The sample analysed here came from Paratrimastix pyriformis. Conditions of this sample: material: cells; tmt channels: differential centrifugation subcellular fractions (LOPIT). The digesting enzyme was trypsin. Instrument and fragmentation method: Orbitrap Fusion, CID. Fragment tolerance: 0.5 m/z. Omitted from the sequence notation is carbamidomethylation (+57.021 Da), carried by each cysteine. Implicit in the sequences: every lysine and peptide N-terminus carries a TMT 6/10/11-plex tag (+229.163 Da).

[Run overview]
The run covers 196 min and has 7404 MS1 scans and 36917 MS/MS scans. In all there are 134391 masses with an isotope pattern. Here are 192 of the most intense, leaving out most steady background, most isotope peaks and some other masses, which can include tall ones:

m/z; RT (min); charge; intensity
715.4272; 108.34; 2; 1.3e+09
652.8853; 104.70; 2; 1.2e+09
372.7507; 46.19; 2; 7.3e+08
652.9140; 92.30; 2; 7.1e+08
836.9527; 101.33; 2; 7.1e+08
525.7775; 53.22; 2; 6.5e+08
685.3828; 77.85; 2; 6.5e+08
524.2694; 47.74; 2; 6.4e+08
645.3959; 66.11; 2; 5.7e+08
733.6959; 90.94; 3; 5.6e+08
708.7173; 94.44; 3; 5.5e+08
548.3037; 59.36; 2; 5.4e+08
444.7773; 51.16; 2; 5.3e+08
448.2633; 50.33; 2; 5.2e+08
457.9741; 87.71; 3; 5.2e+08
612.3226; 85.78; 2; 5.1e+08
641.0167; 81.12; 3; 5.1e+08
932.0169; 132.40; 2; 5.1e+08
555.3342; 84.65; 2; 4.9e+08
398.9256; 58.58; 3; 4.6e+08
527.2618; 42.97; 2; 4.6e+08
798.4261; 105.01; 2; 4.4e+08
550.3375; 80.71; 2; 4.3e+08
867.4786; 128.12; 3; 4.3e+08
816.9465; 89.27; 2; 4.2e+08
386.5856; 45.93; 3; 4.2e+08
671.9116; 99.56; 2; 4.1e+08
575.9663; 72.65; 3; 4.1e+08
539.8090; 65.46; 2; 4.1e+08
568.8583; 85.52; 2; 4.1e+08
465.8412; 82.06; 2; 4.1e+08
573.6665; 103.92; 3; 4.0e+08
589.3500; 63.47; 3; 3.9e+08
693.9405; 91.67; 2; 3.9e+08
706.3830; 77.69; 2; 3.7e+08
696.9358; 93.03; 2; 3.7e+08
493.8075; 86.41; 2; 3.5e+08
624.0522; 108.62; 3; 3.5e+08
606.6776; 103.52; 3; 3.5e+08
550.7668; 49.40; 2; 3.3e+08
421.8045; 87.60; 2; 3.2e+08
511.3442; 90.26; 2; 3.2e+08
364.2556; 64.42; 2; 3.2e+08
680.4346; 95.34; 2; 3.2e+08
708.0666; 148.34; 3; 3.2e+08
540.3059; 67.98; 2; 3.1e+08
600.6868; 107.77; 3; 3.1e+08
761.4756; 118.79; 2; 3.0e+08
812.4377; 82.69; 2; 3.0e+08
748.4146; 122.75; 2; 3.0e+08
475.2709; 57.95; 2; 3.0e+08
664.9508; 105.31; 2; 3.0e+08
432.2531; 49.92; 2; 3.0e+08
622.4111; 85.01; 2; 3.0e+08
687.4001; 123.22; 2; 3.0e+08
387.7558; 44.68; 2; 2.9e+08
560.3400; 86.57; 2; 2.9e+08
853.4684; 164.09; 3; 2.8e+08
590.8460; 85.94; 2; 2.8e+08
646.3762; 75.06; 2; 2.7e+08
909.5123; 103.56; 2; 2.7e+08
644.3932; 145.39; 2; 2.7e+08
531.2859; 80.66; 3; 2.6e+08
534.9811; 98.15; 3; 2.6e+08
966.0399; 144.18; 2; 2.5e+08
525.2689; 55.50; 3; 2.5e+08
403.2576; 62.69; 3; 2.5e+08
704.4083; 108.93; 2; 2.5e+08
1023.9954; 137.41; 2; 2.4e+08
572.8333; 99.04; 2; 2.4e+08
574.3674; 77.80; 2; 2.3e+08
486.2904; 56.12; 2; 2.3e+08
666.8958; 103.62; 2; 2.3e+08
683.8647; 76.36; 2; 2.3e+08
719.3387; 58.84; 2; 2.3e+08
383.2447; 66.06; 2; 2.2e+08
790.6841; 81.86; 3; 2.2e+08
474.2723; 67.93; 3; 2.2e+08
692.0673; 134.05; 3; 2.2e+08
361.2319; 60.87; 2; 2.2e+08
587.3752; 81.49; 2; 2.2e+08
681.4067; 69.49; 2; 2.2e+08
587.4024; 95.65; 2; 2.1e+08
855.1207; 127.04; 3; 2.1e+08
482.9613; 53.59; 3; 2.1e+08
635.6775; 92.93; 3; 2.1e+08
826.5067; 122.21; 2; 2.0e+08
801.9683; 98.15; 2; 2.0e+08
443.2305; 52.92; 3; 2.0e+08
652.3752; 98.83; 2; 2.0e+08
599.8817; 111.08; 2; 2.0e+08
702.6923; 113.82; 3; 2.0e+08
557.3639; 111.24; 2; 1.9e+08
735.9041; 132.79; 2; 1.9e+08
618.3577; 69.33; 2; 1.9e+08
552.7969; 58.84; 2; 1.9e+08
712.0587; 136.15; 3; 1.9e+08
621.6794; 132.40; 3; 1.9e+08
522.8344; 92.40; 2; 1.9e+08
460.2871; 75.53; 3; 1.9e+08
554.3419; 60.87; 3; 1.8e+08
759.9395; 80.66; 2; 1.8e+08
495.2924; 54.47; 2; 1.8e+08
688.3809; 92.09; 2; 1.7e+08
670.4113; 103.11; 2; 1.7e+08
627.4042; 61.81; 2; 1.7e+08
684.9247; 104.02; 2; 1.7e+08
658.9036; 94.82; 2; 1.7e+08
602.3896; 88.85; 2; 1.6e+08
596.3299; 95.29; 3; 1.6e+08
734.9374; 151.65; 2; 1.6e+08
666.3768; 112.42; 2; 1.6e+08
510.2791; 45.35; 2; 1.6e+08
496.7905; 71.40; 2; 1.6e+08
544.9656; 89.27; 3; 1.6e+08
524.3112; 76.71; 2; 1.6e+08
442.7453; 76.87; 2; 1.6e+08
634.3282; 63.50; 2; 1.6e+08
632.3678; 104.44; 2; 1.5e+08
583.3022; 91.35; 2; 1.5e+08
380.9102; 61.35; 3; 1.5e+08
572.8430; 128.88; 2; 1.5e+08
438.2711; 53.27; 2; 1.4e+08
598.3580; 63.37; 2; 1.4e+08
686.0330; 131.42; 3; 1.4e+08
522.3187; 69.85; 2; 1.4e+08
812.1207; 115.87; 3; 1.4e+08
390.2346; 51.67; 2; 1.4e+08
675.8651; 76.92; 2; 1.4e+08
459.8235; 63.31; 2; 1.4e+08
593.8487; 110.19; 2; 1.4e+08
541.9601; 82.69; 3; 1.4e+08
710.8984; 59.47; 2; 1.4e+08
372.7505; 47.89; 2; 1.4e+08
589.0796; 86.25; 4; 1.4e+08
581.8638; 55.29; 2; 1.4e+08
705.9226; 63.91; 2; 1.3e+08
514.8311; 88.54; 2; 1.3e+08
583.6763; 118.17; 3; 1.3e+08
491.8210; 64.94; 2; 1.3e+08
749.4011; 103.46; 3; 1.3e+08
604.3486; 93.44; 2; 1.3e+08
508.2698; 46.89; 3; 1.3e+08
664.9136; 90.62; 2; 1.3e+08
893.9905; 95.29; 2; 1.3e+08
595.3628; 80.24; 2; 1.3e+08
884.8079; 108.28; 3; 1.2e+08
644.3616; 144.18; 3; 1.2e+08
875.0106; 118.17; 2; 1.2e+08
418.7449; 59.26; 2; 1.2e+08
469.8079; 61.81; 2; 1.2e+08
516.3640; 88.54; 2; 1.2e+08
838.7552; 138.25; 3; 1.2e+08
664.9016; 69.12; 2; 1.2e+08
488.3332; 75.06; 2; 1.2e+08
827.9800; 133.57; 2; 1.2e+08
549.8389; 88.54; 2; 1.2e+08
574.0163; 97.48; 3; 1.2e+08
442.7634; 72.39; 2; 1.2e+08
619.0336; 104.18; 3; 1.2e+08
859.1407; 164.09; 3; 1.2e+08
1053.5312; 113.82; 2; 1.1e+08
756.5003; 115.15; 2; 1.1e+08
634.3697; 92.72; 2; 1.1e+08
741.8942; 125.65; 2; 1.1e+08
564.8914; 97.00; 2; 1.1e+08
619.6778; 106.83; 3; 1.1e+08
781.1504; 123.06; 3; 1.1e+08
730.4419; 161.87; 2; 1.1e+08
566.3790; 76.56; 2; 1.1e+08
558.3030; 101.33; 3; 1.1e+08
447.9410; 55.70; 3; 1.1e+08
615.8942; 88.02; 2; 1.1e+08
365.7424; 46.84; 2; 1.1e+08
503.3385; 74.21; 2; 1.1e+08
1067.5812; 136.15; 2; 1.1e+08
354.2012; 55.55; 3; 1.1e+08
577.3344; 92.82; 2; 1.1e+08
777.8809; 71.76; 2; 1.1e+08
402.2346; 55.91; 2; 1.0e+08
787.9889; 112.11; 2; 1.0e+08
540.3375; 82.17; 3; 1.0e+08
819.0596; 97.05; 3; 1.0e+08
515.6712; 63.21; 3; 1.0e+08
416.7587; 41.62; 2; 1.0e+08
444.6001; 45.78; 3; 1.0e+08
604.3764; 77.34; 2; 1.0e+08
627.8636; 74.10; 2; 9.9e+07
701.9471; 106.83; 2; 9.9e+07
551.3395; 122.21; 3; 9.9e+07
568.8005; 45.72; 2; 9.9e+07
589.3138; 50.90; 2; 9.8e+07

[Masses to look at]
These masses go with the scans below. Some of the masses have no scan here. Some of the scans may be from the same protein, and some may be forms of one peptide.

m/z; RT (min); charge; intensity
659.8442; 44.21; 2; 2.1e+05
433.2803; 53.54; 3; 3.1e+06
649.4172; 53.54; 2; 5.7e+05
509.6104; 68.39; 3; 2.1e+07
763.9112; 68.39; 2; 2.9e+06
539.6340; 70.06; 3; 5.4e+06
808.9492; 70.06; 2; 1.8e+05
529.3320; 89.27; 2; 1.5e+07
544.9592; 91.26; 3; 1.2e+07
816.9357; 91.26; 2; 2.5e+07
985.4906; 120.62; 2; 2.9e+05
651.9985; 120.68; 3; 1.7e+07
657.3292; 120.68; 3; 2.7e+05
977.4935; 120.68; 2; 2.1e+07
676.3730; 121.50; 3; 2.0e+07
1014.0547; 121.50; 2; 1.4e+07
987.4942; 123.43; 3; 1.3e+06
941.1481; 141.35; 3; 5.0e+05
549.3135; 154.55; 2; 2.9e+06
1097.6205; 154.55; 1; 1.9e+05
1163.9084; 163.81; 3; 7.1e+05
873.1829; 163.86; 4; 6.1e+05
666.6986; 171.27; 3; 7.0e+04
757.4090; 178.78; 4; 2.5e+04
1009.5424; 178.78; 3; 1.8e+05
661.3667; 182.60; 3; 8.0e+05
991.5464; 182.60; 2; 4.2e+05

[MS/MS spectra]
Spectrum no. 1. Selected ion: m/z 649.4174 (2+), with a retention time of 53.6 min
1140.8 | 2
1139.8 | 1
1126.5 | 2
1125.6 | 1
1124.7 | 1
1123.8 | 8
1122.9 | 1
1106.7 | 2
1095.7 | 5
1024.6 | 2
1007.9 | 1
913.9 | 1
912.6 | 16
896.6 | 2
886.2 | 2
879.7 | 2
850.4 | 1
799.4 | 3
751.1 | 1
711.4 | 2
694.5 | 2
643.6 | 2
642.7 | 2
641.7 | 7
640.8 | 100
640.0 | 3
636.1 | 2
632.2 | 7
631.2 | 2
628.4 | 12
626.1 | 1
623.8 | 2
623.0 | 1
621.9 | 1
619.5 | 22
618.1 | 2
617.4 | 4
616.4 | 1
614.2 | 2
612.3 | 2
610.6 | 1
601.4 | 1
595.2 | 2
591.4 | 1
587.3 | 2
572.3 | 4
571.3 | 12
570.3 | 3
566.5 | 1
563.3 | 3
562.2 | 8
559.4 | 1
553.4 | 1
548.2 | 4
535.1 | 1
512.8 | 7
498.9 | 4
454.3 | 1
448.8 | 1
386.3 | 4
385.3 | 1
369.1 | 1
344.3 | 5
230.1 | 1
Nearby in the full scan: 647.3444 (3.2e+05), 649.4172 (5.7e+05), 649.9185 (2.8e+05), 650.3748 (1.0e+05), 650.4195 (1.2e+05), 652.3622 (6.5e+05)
Labelled peaks: 386.3: b(1), 512.8: b(7)(2+), 562.2: b(8)(2+), 570.3: y(5)-17, 587.3: y(5), 640.8: precursor-18(2+), 694.5: b(4)-17, 711.4: b(4), 799.4: y(7), 912.6: y(8), 1024.6: b(7), 1095.7: a(8), 1123.8: b(8), 1124.7: b(8) iso1
Best hit: RLLVGQQVR (probable)

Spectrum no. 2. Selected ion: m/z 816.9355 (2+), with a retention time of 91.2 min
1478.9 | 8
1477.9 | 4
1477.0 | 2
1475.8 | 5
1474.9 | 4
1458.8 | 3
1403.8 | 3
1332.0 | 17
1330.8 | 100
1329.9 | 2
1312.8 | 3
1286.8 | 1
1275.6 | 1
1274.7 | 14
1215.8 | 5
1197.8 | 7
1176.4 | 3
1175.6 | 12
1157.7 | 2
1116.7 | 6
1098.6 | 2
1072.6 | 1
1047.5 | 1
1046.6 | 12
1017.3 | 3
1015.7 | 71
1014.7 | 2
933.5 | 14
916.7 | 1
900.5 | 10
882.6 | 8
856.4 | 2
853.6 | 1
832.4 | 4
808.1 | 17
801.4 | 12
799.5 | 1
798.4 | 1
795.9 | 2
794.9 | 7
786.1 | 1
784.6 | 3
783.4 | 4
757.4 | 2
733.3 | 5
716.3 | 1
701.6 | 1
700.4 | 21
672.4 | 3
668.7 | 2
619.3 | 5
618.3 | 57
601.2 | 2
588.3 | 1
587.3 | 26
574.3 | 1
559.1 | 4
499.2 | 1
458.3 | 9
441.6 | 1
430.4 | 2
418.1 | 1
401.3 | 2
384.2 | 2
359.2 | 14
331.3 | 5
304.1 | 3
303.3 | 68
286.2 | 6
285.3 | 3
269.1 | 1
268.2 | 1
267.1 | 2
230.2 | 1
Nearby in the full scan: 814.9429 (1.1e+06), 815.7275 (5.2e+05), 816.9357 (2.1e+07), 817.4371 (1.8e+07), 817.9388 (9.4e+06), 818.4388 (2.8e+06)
Labelled peaks: 285.3: y(2)-18, 286.2: y(2)-17, 303.3: y(2), 331.3: a(1), 359.2: b(1), 401.3: y(3)-17, 458.3: b(2), 587.3: b(3), 588.3: b(3) iso1, 618.3: y(5), 619.3: y(5) iso1, 672.4: a(4), 700.4: b(4), 733.3: y(6), 783.4: b(5)-18, 801.4: b(5), 808.1: precursor-18(2+), 832.4: y(7), 882.6: b(6)-18, 900.5: b(6), 933.5: y(8), 1015.7: b(7), 1046.6: y(9), 1047.5: y(9) iso1, 1098.6: b(8)-18, 1116.7: b(8), 1175.6: y(10), 1215.8: b(9), 1274.7: y(11), 1275.6: y(11) iso1, 1312.8: b(10)-18, 1330.8: b(10), 1332.0: b(10) iso1, 1458.8: b(11)
Best hit: EVEITVDTVDQR (confident)

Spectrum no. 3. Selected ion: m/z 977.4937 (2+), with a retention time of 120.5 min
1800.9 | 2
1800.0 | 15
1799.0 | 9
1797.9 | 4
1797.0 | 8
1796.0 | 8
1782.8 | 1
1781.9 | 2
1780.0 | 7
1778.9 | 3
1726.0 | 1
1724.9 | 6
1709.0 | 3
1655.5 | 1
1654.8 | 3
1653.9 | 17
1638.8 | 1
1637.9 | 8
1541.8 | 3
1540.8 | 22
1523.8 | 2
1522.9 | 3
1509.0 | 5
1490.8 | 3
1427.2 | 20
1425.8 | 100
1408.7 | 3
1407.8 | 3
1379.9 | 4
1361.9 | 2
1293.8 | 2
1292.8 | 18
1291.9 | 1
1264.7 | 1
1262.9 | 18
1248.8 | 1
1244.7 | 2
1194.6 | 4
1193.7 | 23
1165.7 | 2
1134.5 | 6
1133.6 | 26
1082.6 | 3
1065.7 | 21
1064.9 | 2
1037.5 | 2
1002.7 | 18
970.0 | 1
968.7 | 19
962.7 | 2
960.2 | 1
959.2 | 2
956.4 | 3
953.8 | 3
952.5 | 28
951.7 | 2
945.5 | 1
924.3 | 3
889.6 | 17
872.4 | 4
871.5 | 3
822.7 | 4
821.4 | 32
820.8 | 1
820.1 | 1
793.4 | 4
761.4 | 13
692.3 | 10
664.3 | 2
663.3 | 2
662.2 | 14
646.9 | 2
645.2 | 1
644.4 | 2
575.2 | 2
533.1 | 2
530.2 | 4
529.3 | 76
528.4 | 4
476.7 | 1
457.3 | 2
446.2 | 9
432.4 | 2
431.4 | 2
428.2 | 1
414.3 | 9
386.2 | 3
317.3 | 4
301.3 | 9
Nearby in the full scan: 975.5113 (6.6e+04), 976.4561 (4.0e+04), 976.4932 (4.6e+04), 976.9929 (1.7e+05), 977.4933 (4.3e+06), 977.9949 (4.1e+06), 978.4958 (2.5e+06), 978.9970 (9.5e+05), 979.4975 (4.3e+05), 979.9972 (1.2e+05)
Labelled peaks: 301.3: b(1), 317.3: y(3), 386.2: a(2), 414.3: b(2), 446.2: y(4), 529.3: b(3), 530.2: b(3) iso1, 575.2: y(5), 662.2: y(6), 663.3: y(6) iso1, 692.3: b(4), 761.4: y(7), 793.4: a(5), 821.4: b(5), 871.5: y(8)-18, 872.4: y(8)-17, 889.6: y(8), 952.5: b(6), 968.7: precursor-18(2+), 1002.7: y(9), 1065.7: b(7), 1133.6: y(10), 1134.5: y(10) iso1, 1165.7: a(8), 1193.7: b(8), 1194.6: b(8) iso1, 1262.9: y(11), 1292.8: b(9), 1293.8: b(9) iso1, 1379.9: b(10), 1407.8: y(12)-18, 1408.7: y(12)-17, 1425.8: y(12), 1490.8: b(11)-18, 1509.0: b(11), 1522.9: y(13)-18, 1540.8: y(13), 1541.8: y(13) iso1, 1637.9: b(12), 1638.8: b(12) iso1, 1653.9: y(14), 1654.8: y(14) iso1, 1709.0: b(13), 1780.0: b(14)
Best hit: ALDYEMLQVSEEAAR (confident)

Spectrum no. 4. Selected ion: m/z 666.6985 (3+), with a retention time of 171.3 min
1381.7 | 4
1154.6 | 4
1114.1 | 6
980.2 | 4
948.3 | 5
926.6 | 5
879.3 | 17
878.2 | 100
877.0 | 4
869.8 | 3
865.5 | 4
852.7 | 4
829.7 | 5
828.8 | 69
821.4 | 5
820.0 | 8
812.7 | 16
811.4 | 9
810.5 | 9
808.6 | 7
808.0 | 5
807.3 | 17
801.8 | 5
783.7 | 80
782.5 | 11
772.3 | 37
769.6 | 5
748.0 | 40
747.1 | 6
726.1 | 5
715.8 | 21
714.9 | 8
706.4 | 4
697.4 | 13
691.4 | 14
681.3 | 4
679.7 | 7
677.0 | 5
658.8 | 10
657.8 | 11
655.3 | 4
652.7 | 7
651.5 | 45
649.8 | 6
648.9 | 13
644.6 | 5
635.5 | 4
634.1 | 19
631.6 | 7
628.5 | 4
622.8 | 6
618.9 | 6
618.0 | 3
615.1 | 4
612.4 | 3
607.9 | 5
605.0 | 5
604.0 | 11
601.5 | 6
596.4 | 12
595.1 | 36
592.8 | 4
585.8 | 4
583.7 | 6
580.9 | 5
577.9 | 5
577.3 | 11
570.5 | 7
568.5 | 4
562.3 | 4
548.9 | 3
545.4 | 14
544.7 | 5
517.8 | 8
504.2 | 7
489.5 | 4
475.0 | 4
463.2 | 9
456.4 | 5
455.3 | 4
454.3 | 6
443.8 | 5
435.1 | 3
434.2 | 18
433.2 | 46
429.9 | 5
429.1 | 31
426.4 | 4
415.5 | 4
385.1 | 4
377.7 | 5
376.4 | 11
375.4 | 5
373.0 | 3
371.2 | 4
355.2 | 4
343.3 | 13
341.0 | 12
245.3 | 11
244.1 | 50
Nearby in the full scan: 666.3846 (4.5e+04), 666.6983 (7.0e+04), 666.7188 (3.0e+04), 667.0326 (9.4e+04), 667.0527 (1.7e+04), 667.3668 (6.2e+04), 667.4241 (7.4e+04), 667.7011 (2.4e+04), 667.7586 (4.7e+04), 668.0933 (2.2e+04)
Labelled peaks: 244.1: y(2), 343.3: y(3), 456.4: y(4), 545.4: b(8)(2+), 595.1: b(9)(2+), 651.5: b(10)(2+), 697.4: y(7), 706.4: b(4), 715.8: b(12)(2+), 772.3: b(13)(2+), 807.3: b(5), 810.5: y(8), 828.8: b(14)(2+), 878.2: b(15)(2+)
Best hit: M(ox)DDVTPQGVLGAILVPQ (probable)

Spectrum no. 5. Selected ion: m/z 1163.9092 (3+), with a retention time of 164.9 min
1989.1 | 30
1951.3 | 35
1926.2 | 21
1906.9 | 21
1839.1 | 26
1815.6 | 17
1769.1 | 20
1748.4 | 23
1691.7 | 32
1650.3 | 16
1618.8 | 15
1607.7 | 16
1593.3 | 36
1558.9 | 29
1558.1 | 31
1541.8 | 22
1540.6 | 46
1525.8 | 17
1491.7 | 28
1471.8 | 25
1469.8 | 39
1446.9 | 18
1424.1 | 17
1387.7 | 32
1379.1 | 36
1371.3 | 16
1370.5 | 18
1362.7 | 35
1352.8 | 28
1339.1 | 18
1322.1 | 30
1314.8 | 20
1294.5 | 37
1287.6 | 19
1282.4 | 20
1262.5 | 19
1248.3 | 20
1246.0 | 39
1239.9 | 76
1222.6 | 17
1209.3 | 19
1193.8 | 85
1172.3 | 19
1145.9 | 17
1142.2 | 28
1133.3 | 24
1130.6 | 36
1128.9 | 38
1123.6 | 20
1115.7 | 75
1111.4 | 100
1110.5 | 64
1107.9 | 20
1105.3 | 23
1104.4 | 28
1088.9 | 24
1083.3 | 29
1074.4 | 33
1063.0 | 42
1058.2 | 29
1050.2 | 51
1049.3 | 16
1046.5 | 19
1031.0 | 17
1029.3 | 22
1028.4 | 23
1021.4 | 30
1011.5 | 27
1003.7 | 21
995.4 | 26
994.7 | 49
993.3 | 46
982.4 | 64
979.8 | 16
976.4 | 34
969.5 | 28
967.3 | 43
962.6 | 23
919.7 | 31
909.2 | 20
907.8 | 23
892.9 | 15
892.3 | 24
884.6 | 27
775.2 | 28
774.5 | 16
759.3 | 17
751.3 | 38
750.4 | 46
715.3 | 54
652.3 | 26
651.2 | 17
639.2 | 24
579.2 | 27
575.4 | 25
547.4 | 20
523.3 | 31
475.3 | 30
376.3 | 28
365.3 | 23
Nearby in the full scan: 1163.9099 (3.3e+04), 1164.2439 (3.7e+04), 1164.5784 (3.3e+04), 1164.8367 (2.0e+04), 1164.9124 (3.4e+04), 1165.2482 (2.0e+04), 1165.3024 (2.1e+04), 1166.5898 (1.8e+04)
Labelled peaks: 376.3: y(1), 475.3: y(2), 547.4: b(3)-18, 652.3: b(4), 750.4: y(4), 919.7: b(15)(2+), 967.3: b(16)-18(2+) or y(15)-18(2+), 976.4: b(16)(2+) or y(15)(2+), 993.3: y(6), 1011.5: b(7), 1110.5: b(8), 1193.8: y(8), 1239.9: b(9), 1370.5: y(22)(2+), 1491.7: y(25)(2+), 1558.1: b(26)(2+), 1951.3: b(16) or y(15)
Best hit: DYGSVFLVEGNENLALSCVAEGWCDVK (confident)

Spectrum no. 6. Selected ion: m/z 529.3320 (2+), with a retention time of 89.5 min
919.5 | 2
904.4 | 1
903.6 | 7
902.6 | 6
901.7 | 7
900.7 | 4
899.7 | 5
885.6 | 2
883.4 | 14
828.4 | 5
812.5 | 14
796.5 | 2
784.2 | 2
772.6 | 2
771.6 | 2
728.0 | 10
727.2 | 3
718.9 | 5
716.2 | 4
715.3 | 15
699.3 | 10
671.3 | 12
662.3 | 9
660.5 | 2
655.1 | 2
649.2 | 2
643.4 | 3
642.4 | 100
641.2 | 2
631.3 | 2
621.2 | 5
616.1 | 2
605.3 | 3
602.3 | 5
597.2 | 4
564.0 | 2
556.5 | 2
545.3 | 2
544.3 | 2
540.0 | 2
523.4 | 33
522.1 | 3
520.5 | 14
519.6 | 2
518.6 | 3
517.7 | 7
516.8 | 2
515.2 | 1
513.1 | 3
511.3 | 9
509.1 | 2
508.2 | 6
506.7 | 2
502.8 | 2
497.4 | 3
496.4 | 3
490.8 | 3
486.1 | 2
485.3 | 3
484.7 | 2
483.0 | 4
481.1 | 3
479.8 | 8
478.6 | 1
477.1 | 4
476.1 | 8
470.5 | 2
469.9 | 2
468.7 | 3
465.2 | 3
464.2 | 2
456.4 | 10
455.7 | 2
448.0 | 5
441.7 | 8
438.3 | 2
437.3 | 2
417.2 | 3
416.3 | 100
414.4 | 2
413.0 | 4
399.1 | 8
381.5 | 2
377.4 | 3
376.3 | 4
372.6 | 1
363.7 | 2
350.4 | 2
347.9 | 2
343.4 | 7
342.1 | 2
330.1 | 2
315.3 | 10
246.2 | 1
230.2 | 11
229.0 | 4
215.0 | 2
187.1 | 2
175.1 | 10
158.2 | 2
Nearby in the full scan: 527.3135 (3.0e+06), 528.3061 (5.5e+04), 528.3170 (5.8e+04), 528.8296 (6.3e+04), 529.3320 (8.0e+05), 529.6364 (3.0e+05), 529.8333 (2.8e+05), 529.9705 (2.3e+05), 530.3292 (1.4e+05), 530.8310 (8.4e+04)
Labelled peaks: 175.1: y(1), 315.3: a(1), 343.4: b(1), 416.3: y(4), 417.2: y(4) iso1, 456.4: b(2), 520.5: precursor-18(2+), 602.3: y(6), 642.4: b(4), 643.4: b(4) iso1, 699.3: b(5), 715.3: y(7), 716.2: y(7) iso1, 812.5: b(6), 883.4: b(7)
Best hit: LLADGLAR (probable)

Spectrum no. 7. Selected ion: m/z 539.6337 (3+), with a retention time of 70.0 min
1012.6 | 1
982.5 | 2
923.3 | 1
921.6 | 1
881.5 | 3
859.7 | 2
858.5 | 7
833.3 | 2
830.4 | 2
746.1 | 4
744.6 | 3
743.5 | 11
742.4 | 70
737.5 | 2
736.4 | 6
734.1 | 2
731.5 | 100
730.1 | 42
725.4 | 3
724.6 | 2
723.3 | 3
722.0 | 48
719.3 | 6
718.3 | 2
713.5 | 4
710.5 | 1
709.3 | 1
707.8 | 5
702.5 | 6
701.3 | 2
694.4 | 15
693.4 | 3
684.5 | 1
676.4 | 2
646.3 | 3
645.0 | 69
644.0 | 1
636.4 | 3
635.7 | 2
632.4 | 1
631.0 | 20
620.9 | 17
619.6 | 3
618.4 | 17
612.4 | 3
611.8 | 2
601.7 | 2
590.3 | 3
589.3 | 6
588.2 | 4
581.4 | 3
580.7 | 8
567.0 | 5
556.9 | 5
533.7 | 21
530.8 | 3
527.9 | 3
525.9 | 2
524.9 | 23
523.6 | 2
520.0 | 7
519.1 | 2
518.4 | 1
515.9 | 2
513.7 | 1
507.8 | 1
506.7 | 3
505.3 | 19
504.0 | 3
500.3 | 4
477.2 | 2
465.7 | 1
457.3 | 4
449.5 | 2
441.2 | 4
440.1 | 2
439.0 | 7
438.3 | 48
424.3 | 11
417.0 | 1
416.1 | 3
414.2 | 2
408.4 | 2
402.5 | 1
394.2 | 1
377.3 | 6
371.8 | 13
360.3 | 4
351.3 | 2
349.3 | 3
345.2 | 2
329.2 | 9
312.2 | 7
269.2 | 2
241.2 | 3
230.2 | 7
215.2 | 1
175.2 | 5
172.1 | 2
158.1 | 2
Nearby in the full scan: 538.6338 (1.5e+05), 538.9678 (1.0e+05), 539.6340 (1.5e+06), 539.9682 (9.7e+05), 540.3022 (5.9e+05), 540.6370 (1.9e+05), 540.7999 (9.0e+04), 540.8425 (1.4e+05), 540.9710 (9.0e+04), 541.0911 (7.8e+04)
Labelled peaks: 158.1: y(1)-17, 175.2: y(1), 312.2: y(3)-17, 329.2: y(3), 349.3: a(1), 371.8: y(7)(2+) or y(10)(3+), 377.3: b(1), 438.3: b(5)(2+), 457.3: y(4), 500.3: y(9)(2+), 505.3: b(2), 533.7: precursor-18(3+), 556.9: y(10)(2+), 588.2: y(5), 618.4: b(3), 619.6: b(3) iso1, 620.9: y(11)(2+), 645.0: b(9)(2+), 693.4: b(10)(2+), 702.5: b(4)-17, 722.0: b(11)(2+), 725.4: y(7)-17, 742.4: y(7), 743.5: y(7) iso1, 858.5: b(5)-17, 881.5: y(8)-17
Best hit: FQITRPGMQPGR (confident)

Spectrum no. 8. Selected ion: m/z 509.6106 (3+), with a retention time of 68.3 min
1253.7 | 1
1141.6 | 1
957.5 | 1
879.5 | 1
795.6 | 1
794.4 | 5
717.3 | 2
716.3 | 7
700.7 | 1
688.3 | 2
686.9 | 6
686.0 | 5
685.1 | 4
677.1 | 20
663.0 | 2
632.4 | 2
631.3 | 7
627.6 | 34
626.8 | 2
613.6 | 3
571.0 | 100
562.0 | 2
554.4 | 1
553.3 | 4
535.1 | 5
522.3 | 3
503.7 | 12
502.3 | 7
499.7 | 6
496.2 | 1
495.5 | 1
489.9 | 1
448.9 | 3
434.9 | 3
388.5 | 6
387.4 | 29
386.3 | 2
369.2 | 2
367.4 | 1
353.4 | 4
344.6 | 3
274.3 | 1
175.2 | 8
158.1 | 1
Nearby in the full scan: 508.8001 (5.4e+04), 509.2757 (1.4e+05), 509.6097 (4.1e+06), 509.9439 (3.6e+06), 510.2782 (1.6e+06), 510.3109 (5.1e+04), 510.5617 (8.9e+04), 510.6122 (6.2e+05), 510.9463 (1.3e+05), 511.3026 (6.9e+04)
Labelled peaks: 175.2: y(1), 386.3: b(1), 387.4: y(3), 388.5: y(3) iso1, 448.9: b(5)(2+), 502.3: y(4), 503.7: precursor-18(3+), 553.3: b(3)-17, 554.4: b(3)-17 iso1, 571.0: b(7)(2+), 627.6: b(8)(2+), 631.3: y(5), 632.4: y(5) iso1, 677.1: b(9)(2+), 794.4: y(6), 795.6: y(6) iso1, 957.5: y(7), 1141.6: y(9), 1253.7: b(8)
Best hit: RPSYYEDLVR (confident)

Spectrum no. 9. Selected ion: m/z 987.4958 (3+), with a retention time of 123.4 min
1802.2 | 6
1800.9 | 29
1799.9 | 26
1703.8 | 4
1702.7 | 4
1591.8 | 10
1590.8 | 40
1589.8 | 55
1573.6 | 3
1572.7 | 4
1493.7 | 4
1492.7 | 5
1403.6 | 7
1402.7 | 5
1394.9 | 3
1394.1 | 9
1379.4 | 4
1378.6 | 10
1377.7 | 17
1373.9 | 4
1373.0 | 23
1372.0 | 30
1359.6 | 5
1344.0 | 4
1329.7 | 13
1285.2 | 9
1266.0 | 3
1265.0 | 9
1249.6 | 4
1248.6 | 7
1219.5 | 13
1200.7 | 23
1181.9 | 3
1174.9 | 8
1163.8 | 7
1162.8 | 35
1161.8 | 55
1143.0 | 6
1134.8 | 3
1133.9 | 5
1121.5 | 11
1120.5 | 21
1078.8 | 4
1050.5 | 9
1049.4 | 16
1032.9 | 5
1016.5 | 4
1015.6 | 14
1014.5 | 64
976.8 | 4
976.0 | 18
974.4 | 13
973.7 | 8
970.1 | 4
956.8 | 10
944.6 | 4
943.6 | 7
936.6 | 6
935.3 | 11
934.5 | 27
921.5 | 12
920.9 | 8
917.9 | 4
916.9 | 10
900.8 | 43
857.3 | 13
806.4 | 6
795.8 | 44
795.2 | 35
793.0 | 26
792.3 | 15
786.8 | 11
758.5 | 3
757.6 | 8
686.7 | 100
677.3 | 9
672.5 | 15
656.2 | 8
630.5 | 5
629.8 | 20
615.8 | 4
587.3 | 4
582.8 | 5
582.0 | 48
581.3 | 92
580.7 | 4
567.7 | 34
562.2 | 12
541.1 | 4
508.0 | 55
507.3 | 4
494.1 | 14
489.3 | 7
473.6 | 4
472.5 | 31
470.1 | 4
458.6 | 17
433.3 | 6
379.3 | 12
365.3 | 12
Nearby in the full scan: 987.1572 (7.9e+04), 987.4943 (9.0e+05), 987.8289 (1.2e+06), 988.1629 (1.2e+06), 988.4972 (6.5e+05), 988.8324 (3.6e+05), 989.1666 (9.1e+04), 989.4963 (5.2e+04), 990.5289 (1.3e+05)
Labelled peaks: 379.3: b(3)(2+), 433.3: y(3), 472.5: b(4)(2+), 508.0: b(5)(2+), 562.2: y(4), 581.3: b(6)(2+), 615.8: y(10)-18(2+), 629.8: b(7)(2+), 677.3: y(5), 686.7: b(8)(2+), 757.6: b(3), 758.5: b(3) iso1, 795.8: y(13)(2+), 806.4: y(6), 857.3: b(11)(2+), 900.8: y(15)(2+), 934.5: y(7), 935.3: y(7) iso1, 943.6: b(4), 944.6: b(4) iso1, 956.8: b(13)(2+), 974.4: y(16)(2+), 1014.5: b(14)(2+), 1049.4: y(8), 1050.5: y(8) iso1, 1120.5: y(9), 1121.5: y(9) iso1, 1161.8: b(6), 1162.8: b(6) iso1, 1248.6: y(10), 1249.6: y(10) iso1, 1265.0: b(18)(2+), 1329.7: b(19)(2+), 1359.6: y(11)-18, 1372.0: b(8), 1373.0: b(8) iso1, 1377.7: y(11), 1378.6: y(11) iso1, 1394.1: b(20)(2+), 1492.7: y(12), 1493.7: y(12) iso1, 1572.7: y(13)-17, 1573.6: y(13)-17 iso1, 1589.8: y(13), 1590.8: y(13) iso1, 1702.7: y(14), 1703.8: y(14) iso1, 1799.9: y(15), 1800.9: y(15) iso1
Best hit: KGLWAFPLPDEQADQEDEEER (confident)

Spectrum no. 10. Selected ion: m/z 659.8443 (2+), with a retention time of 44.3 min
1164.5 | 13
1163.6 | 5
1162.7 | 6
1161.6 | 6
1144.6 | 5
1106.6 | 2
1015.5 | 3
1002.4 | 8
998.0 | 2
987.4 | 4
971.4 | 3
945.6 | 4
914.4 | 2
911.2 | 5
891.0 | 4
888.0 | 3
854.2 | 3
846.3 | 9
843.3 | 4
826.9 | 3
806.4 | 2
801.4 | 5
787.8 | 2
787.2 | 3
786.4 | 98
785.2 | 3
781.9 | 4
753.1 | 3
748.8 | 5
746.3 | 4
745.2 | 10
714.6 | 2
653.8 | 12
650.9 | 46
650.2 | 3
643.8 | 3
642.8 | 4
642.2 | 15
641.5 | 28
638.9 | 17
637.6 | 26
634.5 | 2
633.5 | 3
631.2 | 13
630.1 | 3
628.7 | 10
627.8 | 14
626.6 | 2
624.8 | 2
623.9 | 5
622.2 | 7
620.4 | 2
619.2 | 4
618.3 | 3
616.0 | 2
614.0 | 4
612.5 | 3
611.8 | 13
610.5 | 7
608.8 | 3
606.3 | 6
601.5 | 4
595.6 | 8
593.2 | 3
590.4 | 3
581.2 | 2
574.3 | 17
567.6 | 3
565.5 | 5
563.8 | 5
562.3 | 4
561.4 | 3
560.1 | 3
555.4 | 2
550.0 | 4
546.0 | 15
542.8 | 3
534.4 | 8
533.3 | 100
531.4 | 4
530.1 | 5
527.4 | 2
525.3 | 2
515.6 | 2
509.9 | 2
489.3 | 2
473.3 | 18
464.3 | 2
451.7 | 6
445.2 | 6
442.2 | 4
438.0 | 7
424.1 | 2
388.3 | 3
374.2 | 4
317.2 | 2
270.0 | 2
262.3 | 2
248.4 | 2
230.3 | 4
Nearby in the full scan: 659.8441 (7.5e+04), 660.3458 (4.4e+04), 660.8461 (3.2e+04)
Labelled peaks: 317.2: b(1), 374.2: b(2), 445.2: a(3), 473.3: b(3), 533.3: y(5), 534.4: y(5) iso1, 574.3: b(4), 631.2: y(6)-17, 650.9: precursor-18(2+), 745.2: y(7), 746.3: y(7) iso1, 786.4: b(6), 843.3: b(7), 846.3: y(8), 914.4: b(8), 1002.4: y(10), 1015.5: b(9), 1144.6: b(10)
Best hit: SGVTPDGATER (confident)

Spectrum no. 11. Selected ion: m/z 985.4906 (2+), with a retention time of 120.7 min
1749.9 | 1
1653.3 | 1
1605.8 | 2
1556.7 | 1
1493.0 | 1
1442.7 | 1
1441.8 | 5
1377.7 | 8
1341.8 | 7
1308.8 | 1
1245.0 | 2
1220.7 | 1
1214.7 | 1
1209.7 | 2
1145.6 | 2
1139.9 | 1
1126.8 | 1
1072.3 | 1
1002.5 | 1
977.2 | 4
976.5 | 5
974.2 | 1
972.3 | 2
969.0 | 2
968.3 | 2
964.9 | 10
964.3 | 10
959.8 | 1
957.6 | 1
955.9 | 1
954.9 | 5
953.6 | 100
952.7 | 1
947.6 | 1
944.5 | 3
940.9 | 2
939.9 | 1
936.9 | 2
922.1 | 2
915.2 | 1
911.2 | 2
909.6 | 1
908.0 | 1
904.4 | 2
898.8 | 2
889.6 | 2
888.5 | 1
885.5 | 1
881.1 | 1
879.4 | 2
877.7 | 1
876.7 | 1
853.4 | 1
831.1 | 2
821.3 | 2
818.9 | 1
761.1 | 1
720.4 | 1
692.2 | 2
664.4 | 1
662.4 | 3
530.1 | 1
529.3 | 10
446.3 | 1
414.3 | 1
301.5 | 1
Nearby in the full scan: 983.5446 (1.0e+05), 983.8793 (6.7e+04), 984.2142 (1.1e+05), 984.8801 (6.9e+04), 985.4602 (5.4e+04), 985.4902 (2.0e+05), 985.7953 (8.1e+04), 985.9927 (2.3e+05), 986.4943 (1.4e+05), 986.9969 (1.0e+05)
Compared with scan 3, the neutral mass is about 15.99 Da heavier. Shared peaks include that scan's b(3), b(5), y(6) and y(8). Shifted by that mass: scan 3's y(12) to 1441.8.
Labelled peaks: 529.3: b(3), 530.1: b(3) iso1, 662.4: y(6), 821.3: b(5), 889.6: y(8), 976.5: precursor-18(2+), 1377.7: b(10)-18, 1441.8: y(12), 1442.7: y(12) iso1
Best hit: ALDYEM(ox)LQVSEEAAR (confident)

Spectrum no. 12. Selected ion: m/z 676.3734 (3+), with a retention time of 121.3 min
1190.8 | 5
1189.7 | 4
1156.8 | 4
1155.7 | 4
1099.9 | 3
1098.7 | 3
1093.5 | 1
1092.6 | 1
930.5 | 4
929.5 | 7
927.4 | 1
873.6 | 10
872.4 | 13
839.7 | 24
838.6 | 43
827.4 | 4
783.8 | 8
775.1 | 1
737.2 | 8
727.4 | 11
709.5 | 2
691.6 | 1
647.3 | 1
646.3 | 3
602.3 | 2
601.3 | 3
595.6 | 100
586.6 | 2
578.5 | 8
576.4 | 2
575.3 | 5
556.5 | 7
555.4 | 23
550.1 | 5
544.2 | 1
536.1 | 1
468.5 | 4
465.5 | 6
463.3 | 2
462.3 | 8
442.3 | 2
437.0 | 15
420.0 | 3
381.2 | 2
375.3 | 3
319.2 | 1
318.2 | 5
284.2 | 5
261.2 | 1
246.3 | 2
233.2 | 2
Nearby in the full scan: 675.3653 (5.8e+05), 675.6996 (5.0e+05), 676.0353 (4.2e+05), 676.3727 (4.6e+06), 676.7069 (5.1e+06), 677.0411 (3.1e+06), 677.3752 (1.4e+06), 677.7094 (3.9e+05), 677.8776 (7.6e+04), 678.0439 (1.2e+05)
Labelled peaks: 246.3: y(2), 375.3: y(3), 437.0: y(8)(2+), 442.3: b(2), 462.3: y(4), 463.3: y(4) iso1, 465.5: y(9)(2+), 555.4: b(3), 556.5: b(3) iso1, 575.3: y(5), 576.4: y(5) iso1, 578.5: b(9)(2+), 595.6: y(11)(2+), 646.3: y(6), 647.3: y(6) iso1, 709.5: b(5), 737.2: y(14)(2+), 783.8: b(13)(2+), 838.6: b(6), 839.7: b(6) iso1, 872.4: y(8), 929.5: y(9), 930.5: y(9) iso1, 1092.6: y(10), 1098.7: b(8), 1155.7: b(9), 1189.7: y(11)
Best hit: VIIPGEPYGPEALSEAR (confident)

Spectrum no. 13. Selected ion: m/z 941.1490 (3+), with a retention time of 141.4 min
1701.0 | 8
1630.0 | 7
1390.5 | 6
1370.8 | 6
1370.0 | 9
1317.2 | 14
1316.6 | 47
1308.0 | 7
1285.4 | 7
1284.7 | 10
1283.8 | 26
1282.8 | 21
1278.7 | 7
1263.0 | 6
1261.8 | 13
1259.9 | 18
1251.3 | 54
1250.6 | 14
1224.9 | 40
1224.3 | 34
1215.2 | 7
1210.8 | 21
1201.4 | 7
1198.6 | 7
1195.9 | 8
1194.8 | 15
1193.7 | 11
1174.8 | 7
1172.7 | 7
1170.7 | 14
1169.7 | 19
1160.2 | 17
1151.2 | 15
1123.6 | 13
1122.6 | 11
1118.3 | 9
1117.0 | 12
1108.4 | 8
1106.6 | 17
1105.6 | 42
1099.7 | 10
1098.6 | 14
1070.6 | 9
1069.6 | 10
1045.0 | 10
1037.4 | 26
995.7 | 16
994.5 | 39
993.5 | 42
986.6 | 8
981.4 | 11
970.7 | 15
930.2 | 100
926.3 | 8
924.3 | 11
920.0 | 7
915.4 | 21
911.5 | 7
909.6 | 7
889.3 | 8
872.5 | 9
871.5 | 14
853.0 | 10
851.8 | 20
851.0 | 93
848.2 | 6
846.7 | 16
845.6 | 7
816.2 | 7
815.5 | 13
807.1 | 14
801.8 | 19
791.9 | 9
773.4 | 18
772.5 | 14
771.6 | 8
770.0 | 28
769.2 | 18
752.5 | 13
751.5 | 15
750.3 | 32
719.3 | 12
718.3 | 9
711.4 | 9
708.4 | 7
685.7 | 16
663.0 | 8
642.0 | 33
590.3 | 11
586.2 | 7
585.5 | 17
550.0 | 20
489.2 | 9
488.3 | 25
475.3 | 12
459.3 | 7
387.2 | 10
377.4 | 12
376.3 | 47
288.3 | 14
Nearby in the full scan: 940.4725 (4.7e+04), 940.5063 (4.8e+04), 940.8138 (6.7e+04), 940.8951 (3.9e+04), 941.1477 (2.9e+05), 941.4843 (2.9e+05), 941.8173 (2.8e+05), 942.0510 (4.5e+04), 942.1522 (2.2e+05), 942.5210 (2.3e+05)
Relative to scan 5, this peptide measures about 668.28 Da lighter. Recurring here: that scan's y(1), y(2), y(4), y(6) and y(8).
Labelled peaks: 376.3: y(1), 377.4: y(1) iso1, 475.3: y(2), 590.3: y(3), 642.0: b(10)(2+), 685.7: b(11)(2+), 750.3: y(4), 871.5: b(6), 872.5: b(6) iso1, 993.5: y(6), 1098.6: b(8), 1099.7: b(8) iso1, 1122.6: y(7), 1169.7: b(9), 1170.7: b(9) iso1, 1193.7: y(8), 1282.8: b(10)
Best hit: LVEGNENLALSCVAEGWCDVK (confident)

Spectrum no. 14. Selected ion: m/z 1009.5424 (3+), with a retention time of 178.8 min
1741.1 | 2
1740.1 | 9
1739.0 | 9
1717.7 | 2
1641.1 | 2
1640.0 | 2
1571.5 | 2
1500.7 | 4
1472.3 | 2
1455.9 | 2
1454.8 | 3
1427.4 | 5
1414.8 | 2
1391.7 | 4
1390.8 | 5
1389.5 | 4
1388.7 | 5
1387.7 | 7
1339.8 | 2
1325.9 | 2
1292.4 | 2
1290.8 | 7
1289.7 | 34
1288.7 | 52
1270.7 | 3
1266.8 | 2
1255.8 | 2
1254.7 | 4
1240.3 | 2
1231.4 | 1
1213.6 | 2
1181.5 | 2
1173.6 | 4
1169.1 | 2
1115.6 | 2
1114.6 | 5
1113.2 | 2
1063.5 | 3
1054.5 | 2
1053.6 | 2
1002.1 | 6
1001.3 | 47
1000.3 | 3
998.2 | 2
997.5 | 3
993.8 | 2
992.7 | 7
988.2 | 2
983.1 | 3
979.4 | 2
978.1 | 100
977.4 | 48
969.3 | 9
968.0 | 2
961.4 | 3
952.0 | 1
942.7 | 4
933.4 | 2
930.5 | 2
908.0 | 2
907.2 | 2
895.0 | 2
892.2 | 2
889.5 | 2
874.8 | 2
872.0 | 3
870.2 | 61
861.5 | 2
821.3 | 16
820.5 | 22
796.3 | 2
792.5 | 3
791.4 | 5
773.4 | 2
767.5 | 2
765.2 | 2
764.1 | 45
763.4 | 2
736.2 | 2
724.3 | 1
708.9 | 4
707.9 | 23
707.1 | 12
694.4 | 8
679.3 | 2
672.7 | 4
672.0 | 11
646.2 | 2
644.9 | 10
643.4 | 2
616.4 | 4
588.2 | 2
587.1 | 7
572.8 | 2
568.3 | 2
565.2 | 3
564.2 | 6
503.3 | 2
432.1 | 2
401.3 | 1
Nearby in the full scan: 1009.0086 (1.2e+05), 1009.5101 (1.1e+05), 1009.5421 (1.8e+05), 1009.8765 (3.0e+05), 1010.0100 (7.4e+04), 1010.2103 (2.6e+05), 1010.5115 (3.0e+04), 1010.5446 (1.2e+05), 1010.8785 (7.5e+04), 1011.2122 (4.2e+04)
Labelled peaks: 643.4: y(5), 644.9: y(11)(2+), 672.0: b(11)(2+), 694.4: y(12)(2+), 764.1: b(13)(2+), 773.4: b(5)-18, 791.4: b(5), 820.5: b(14)(2+), 870.2: b(15)(2+), 977.4: y(18)(2+), 1002.1: b(18)-18(2+), 1063.5: y(9), 1173.6: y(10)-18, 1240.3: b(22)-18(2+), 1270.7: y(11)-18, 1288.7: y(11), 1289.7: y(11) iso1, 1387.7: y(12), 1388.7: y(12) iso1, 1500.7: y(13), 1640.0: b(14), 1641.1: b(14) iso1, 1739.0: b(15), 1740.1: b(15) iso1
Best hit: MDDVTPQGVLGAILVPQGDM(ox)TLELIR (probable)

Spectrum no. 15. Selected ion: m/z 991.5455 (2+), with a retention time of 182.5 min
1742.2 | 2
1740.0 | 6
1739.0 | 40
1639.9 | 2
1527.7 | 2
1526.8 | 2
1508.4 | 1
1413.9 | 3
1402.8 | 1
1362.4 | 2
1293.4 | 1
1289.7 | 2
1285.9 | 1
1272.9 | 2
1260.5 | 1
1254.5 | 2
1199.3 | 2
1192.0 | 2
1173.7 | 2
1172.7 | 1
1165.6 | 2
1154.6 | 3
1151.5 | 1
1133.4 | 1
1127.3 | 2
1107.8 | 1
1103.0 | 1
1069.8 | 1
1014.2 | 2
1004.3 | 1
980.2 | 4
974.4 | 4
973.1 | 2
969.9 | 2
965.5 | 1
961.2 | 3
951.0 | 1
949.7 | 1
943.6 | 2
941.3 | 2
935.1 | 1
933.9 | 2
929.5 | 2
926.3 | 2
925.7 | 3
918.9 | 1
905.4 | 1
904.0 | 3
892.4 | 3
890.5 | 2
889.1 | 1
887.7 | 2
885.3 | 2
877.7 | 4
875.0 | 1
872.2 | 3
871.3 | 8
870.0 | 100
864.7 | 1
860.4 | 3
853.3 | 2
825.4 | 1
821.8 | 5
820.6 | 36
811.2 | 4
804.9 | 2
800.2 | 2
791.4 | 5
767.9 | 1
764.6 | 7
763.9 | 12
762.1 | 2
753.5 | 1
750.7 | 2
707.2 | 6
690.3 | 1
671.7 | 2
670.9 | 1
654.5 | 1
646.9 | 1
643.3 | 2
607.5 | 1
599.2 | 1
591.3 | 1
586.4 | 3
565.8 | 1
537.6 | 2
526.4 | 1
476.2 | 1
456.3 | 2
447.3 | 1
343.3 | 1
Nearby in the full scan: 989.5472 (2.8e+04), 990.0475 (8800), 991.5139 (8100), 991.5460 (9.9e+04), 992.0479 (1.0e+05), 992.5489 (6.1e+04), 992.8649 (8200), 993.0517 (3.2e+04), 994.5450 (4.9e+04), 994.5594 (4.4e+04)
Against scan 14, the neutral mass is about 1044.53 Da lighter. Recurring here: that scan's b(5) and b(15). Moved by the same mass: scan 14's y(13) to 456.3 (y(4) here).
Labelled peaks: 456.3: y(4), 791.4: b(5), 860.4: a(6), 1154.6: b(9)-18, 1413.9: b(12), 1739.0: b(15), 1740.0: b(15) iso1
Best hit: MDDVTPQGVLGAILVPQ (confident)

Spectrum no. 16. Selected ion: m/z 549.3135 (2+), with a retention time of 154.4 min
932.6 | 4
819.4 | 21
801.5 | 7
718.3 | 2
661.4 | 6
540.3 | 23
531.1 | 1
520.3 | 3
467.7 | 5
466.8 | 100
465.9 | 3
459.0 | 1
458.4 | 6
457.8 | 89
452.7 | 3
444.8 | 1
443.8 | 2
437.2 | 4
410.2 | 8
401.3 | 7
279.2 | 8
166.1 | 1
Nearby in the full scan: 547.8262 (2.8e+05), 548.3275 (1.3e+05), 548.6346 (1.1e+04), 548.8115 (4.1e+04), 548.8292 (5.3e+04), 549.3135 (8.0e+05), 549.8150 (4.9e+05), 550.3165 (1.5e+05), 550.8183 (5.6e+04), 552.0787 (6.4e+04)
Labelled peaks: 166.1: y(1), 279.2: y(2), 401.3: b(2), 437.2: y(4), 520.3: a(3), 540.3: precursor-18(2+), 661.4: b(4), 718.3: b(5), 801.5: b(6)-18, 819.4: b(6), 932.6: b(7)
Best hit: GNFIGTLF (confident)

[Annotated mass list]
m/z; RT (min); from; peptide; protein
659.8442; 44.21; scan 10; SGVTPDGATER; Ribonuclease TUDOR 1 (A0ABQ8UVL2)
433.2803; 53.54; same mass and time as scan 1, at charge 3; RLLVGQQVR; Ribonuclease TUDOR 1 (A0ABQ8UVL2)
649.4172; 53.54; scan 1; RLLVGQQVR; Ribonuclease TUDOR 1 (A0ABQ8UVL2)
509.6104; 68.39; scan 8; RPSYYEDLVR; Ribonuclease TUDOR 1 (A0ABQ8UVL2)
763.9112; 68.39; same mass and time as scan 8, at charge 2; RPSYYEDLVR; Ribonuclease TUDOR 1 (A0ABQ8UVL2)
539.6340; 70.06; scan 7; FQITRPGMQPGR; Ribonuclease TUDOR 1 (A0ABQ8UVL2)
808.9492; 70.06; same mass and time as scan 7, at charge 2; FQITRPGMQPGR; Ribonuclease TUDOR 1 (A0ABQ8UVL2)
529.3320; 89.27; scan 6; LLADGLAR; Ribonuclease TUDOR 1 (A0ABQ8UVL2)
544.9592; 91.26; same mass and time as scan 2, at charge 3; EVEITVDTVDQR; Ribonuclease TUDOR 1 (A0ABQ8UVL2)
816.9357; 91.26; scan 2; EVEITVDTVDQR; Ribonuclease TUDOR 1 (A0ABQ8UVL2)
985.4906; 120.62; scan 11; ALDYEM(ox)LQVSEEAAR; Ribonuclease TUDOR 1 (A0ABQ8UVL2)
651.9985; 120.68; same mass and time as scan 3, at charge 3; ALDYEMLQVSEEAAR; Ribonuclease TUDOR 1 (A0ABQ8UVL2)
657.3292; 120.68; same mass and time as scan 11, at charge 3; ALDYEM(ox)LQVSEEAAR; Ribonuclease TUDOR 1 (A0ABQ8UVL2)
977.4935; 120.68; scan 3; ALDYEMLQVSEEAAR; Ribonuclease TUDOR 1 (A0ABQ8UVL2)
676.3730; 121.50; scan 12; VIIPGEPYGPEALSEAR; Ribonuclease TUDOR 1 (A0ABQ8UVL2)
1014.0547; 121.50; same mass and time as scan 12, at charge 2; VIIPGEPYGPEALSEAR; Ribonuclease TUDOR 1 (A0ABQ8UVL2)
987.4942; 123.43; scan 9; KGLWAFPLPDEQADQEDEEER; Ribonuclease TUDOR 1 (A0ABQ8UVL2)
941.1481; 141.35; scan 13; LVEGNENLALSCVAEGWCDVK; Ribonuclease TUDOR 1 (A0ABQ8UVL2)
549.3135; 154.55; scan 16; GNFIGTLF; Ribonuclease TUDOR 1 (A0ABQ8UVL2)
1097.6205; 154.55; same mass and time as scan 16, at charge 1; GNFIGTLF; Ribonuclease TUDOR 1 (A0ABQ8UVL2)
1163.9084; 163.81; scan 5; DYGSVFLVEGNENLALSCVAEGWCDVK; Ribonuclease TUDOR 1 (A0ABQ8UVL2)
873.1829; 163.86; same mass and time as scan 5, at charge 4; DYGSVFLVEGNENLALSCVAEGWCDVK; Ribonuclease TUDOR 1 (A0ABQ8UVL2)
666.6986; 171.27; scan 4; M(ox)DDVTPQGVLGAILVPQ; Ribonuclease TUDOR 1 (A0ABQ8UVL2)
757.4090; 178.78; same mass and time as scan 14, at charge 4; MDDVTPQGVLGAILVPQGDM(ox)TLELIR; Ribonuclease TUDOR 1 (A0ABQ8UVL2)
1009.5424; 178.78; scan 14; MDDVTPQGVLGAILVPQGDM(ox)TLELIR; Ribonuclease TUDOR 1 (A0ABQ8UVL2)
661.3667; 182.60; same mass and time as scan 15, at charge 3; MDDVTPQGVLGAILVPQ; Ribonuclease TUDOR 1 (A0ABQ8UVL2)
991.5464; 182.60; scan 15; MDDVTPQGVLGAILVPQ; Ribonuclease TUDOR 1 (A0ABQ8UVL2)

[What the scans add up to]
- Scans 1, 2, 3, 4, 5, 6, 7, 8, 9, 10, 11, 12, 13, 14, 15 and 16: 14 peptides of Ribonuclease TUDOR 1 (PAPYR_394, A0ABQ8UVL2). These scans cover residues 73-111, 119-128, 231-256, 374-382, 392-402, 449-463, 548-564, 571-590, 600-607 and 633-653 of its 917 residues.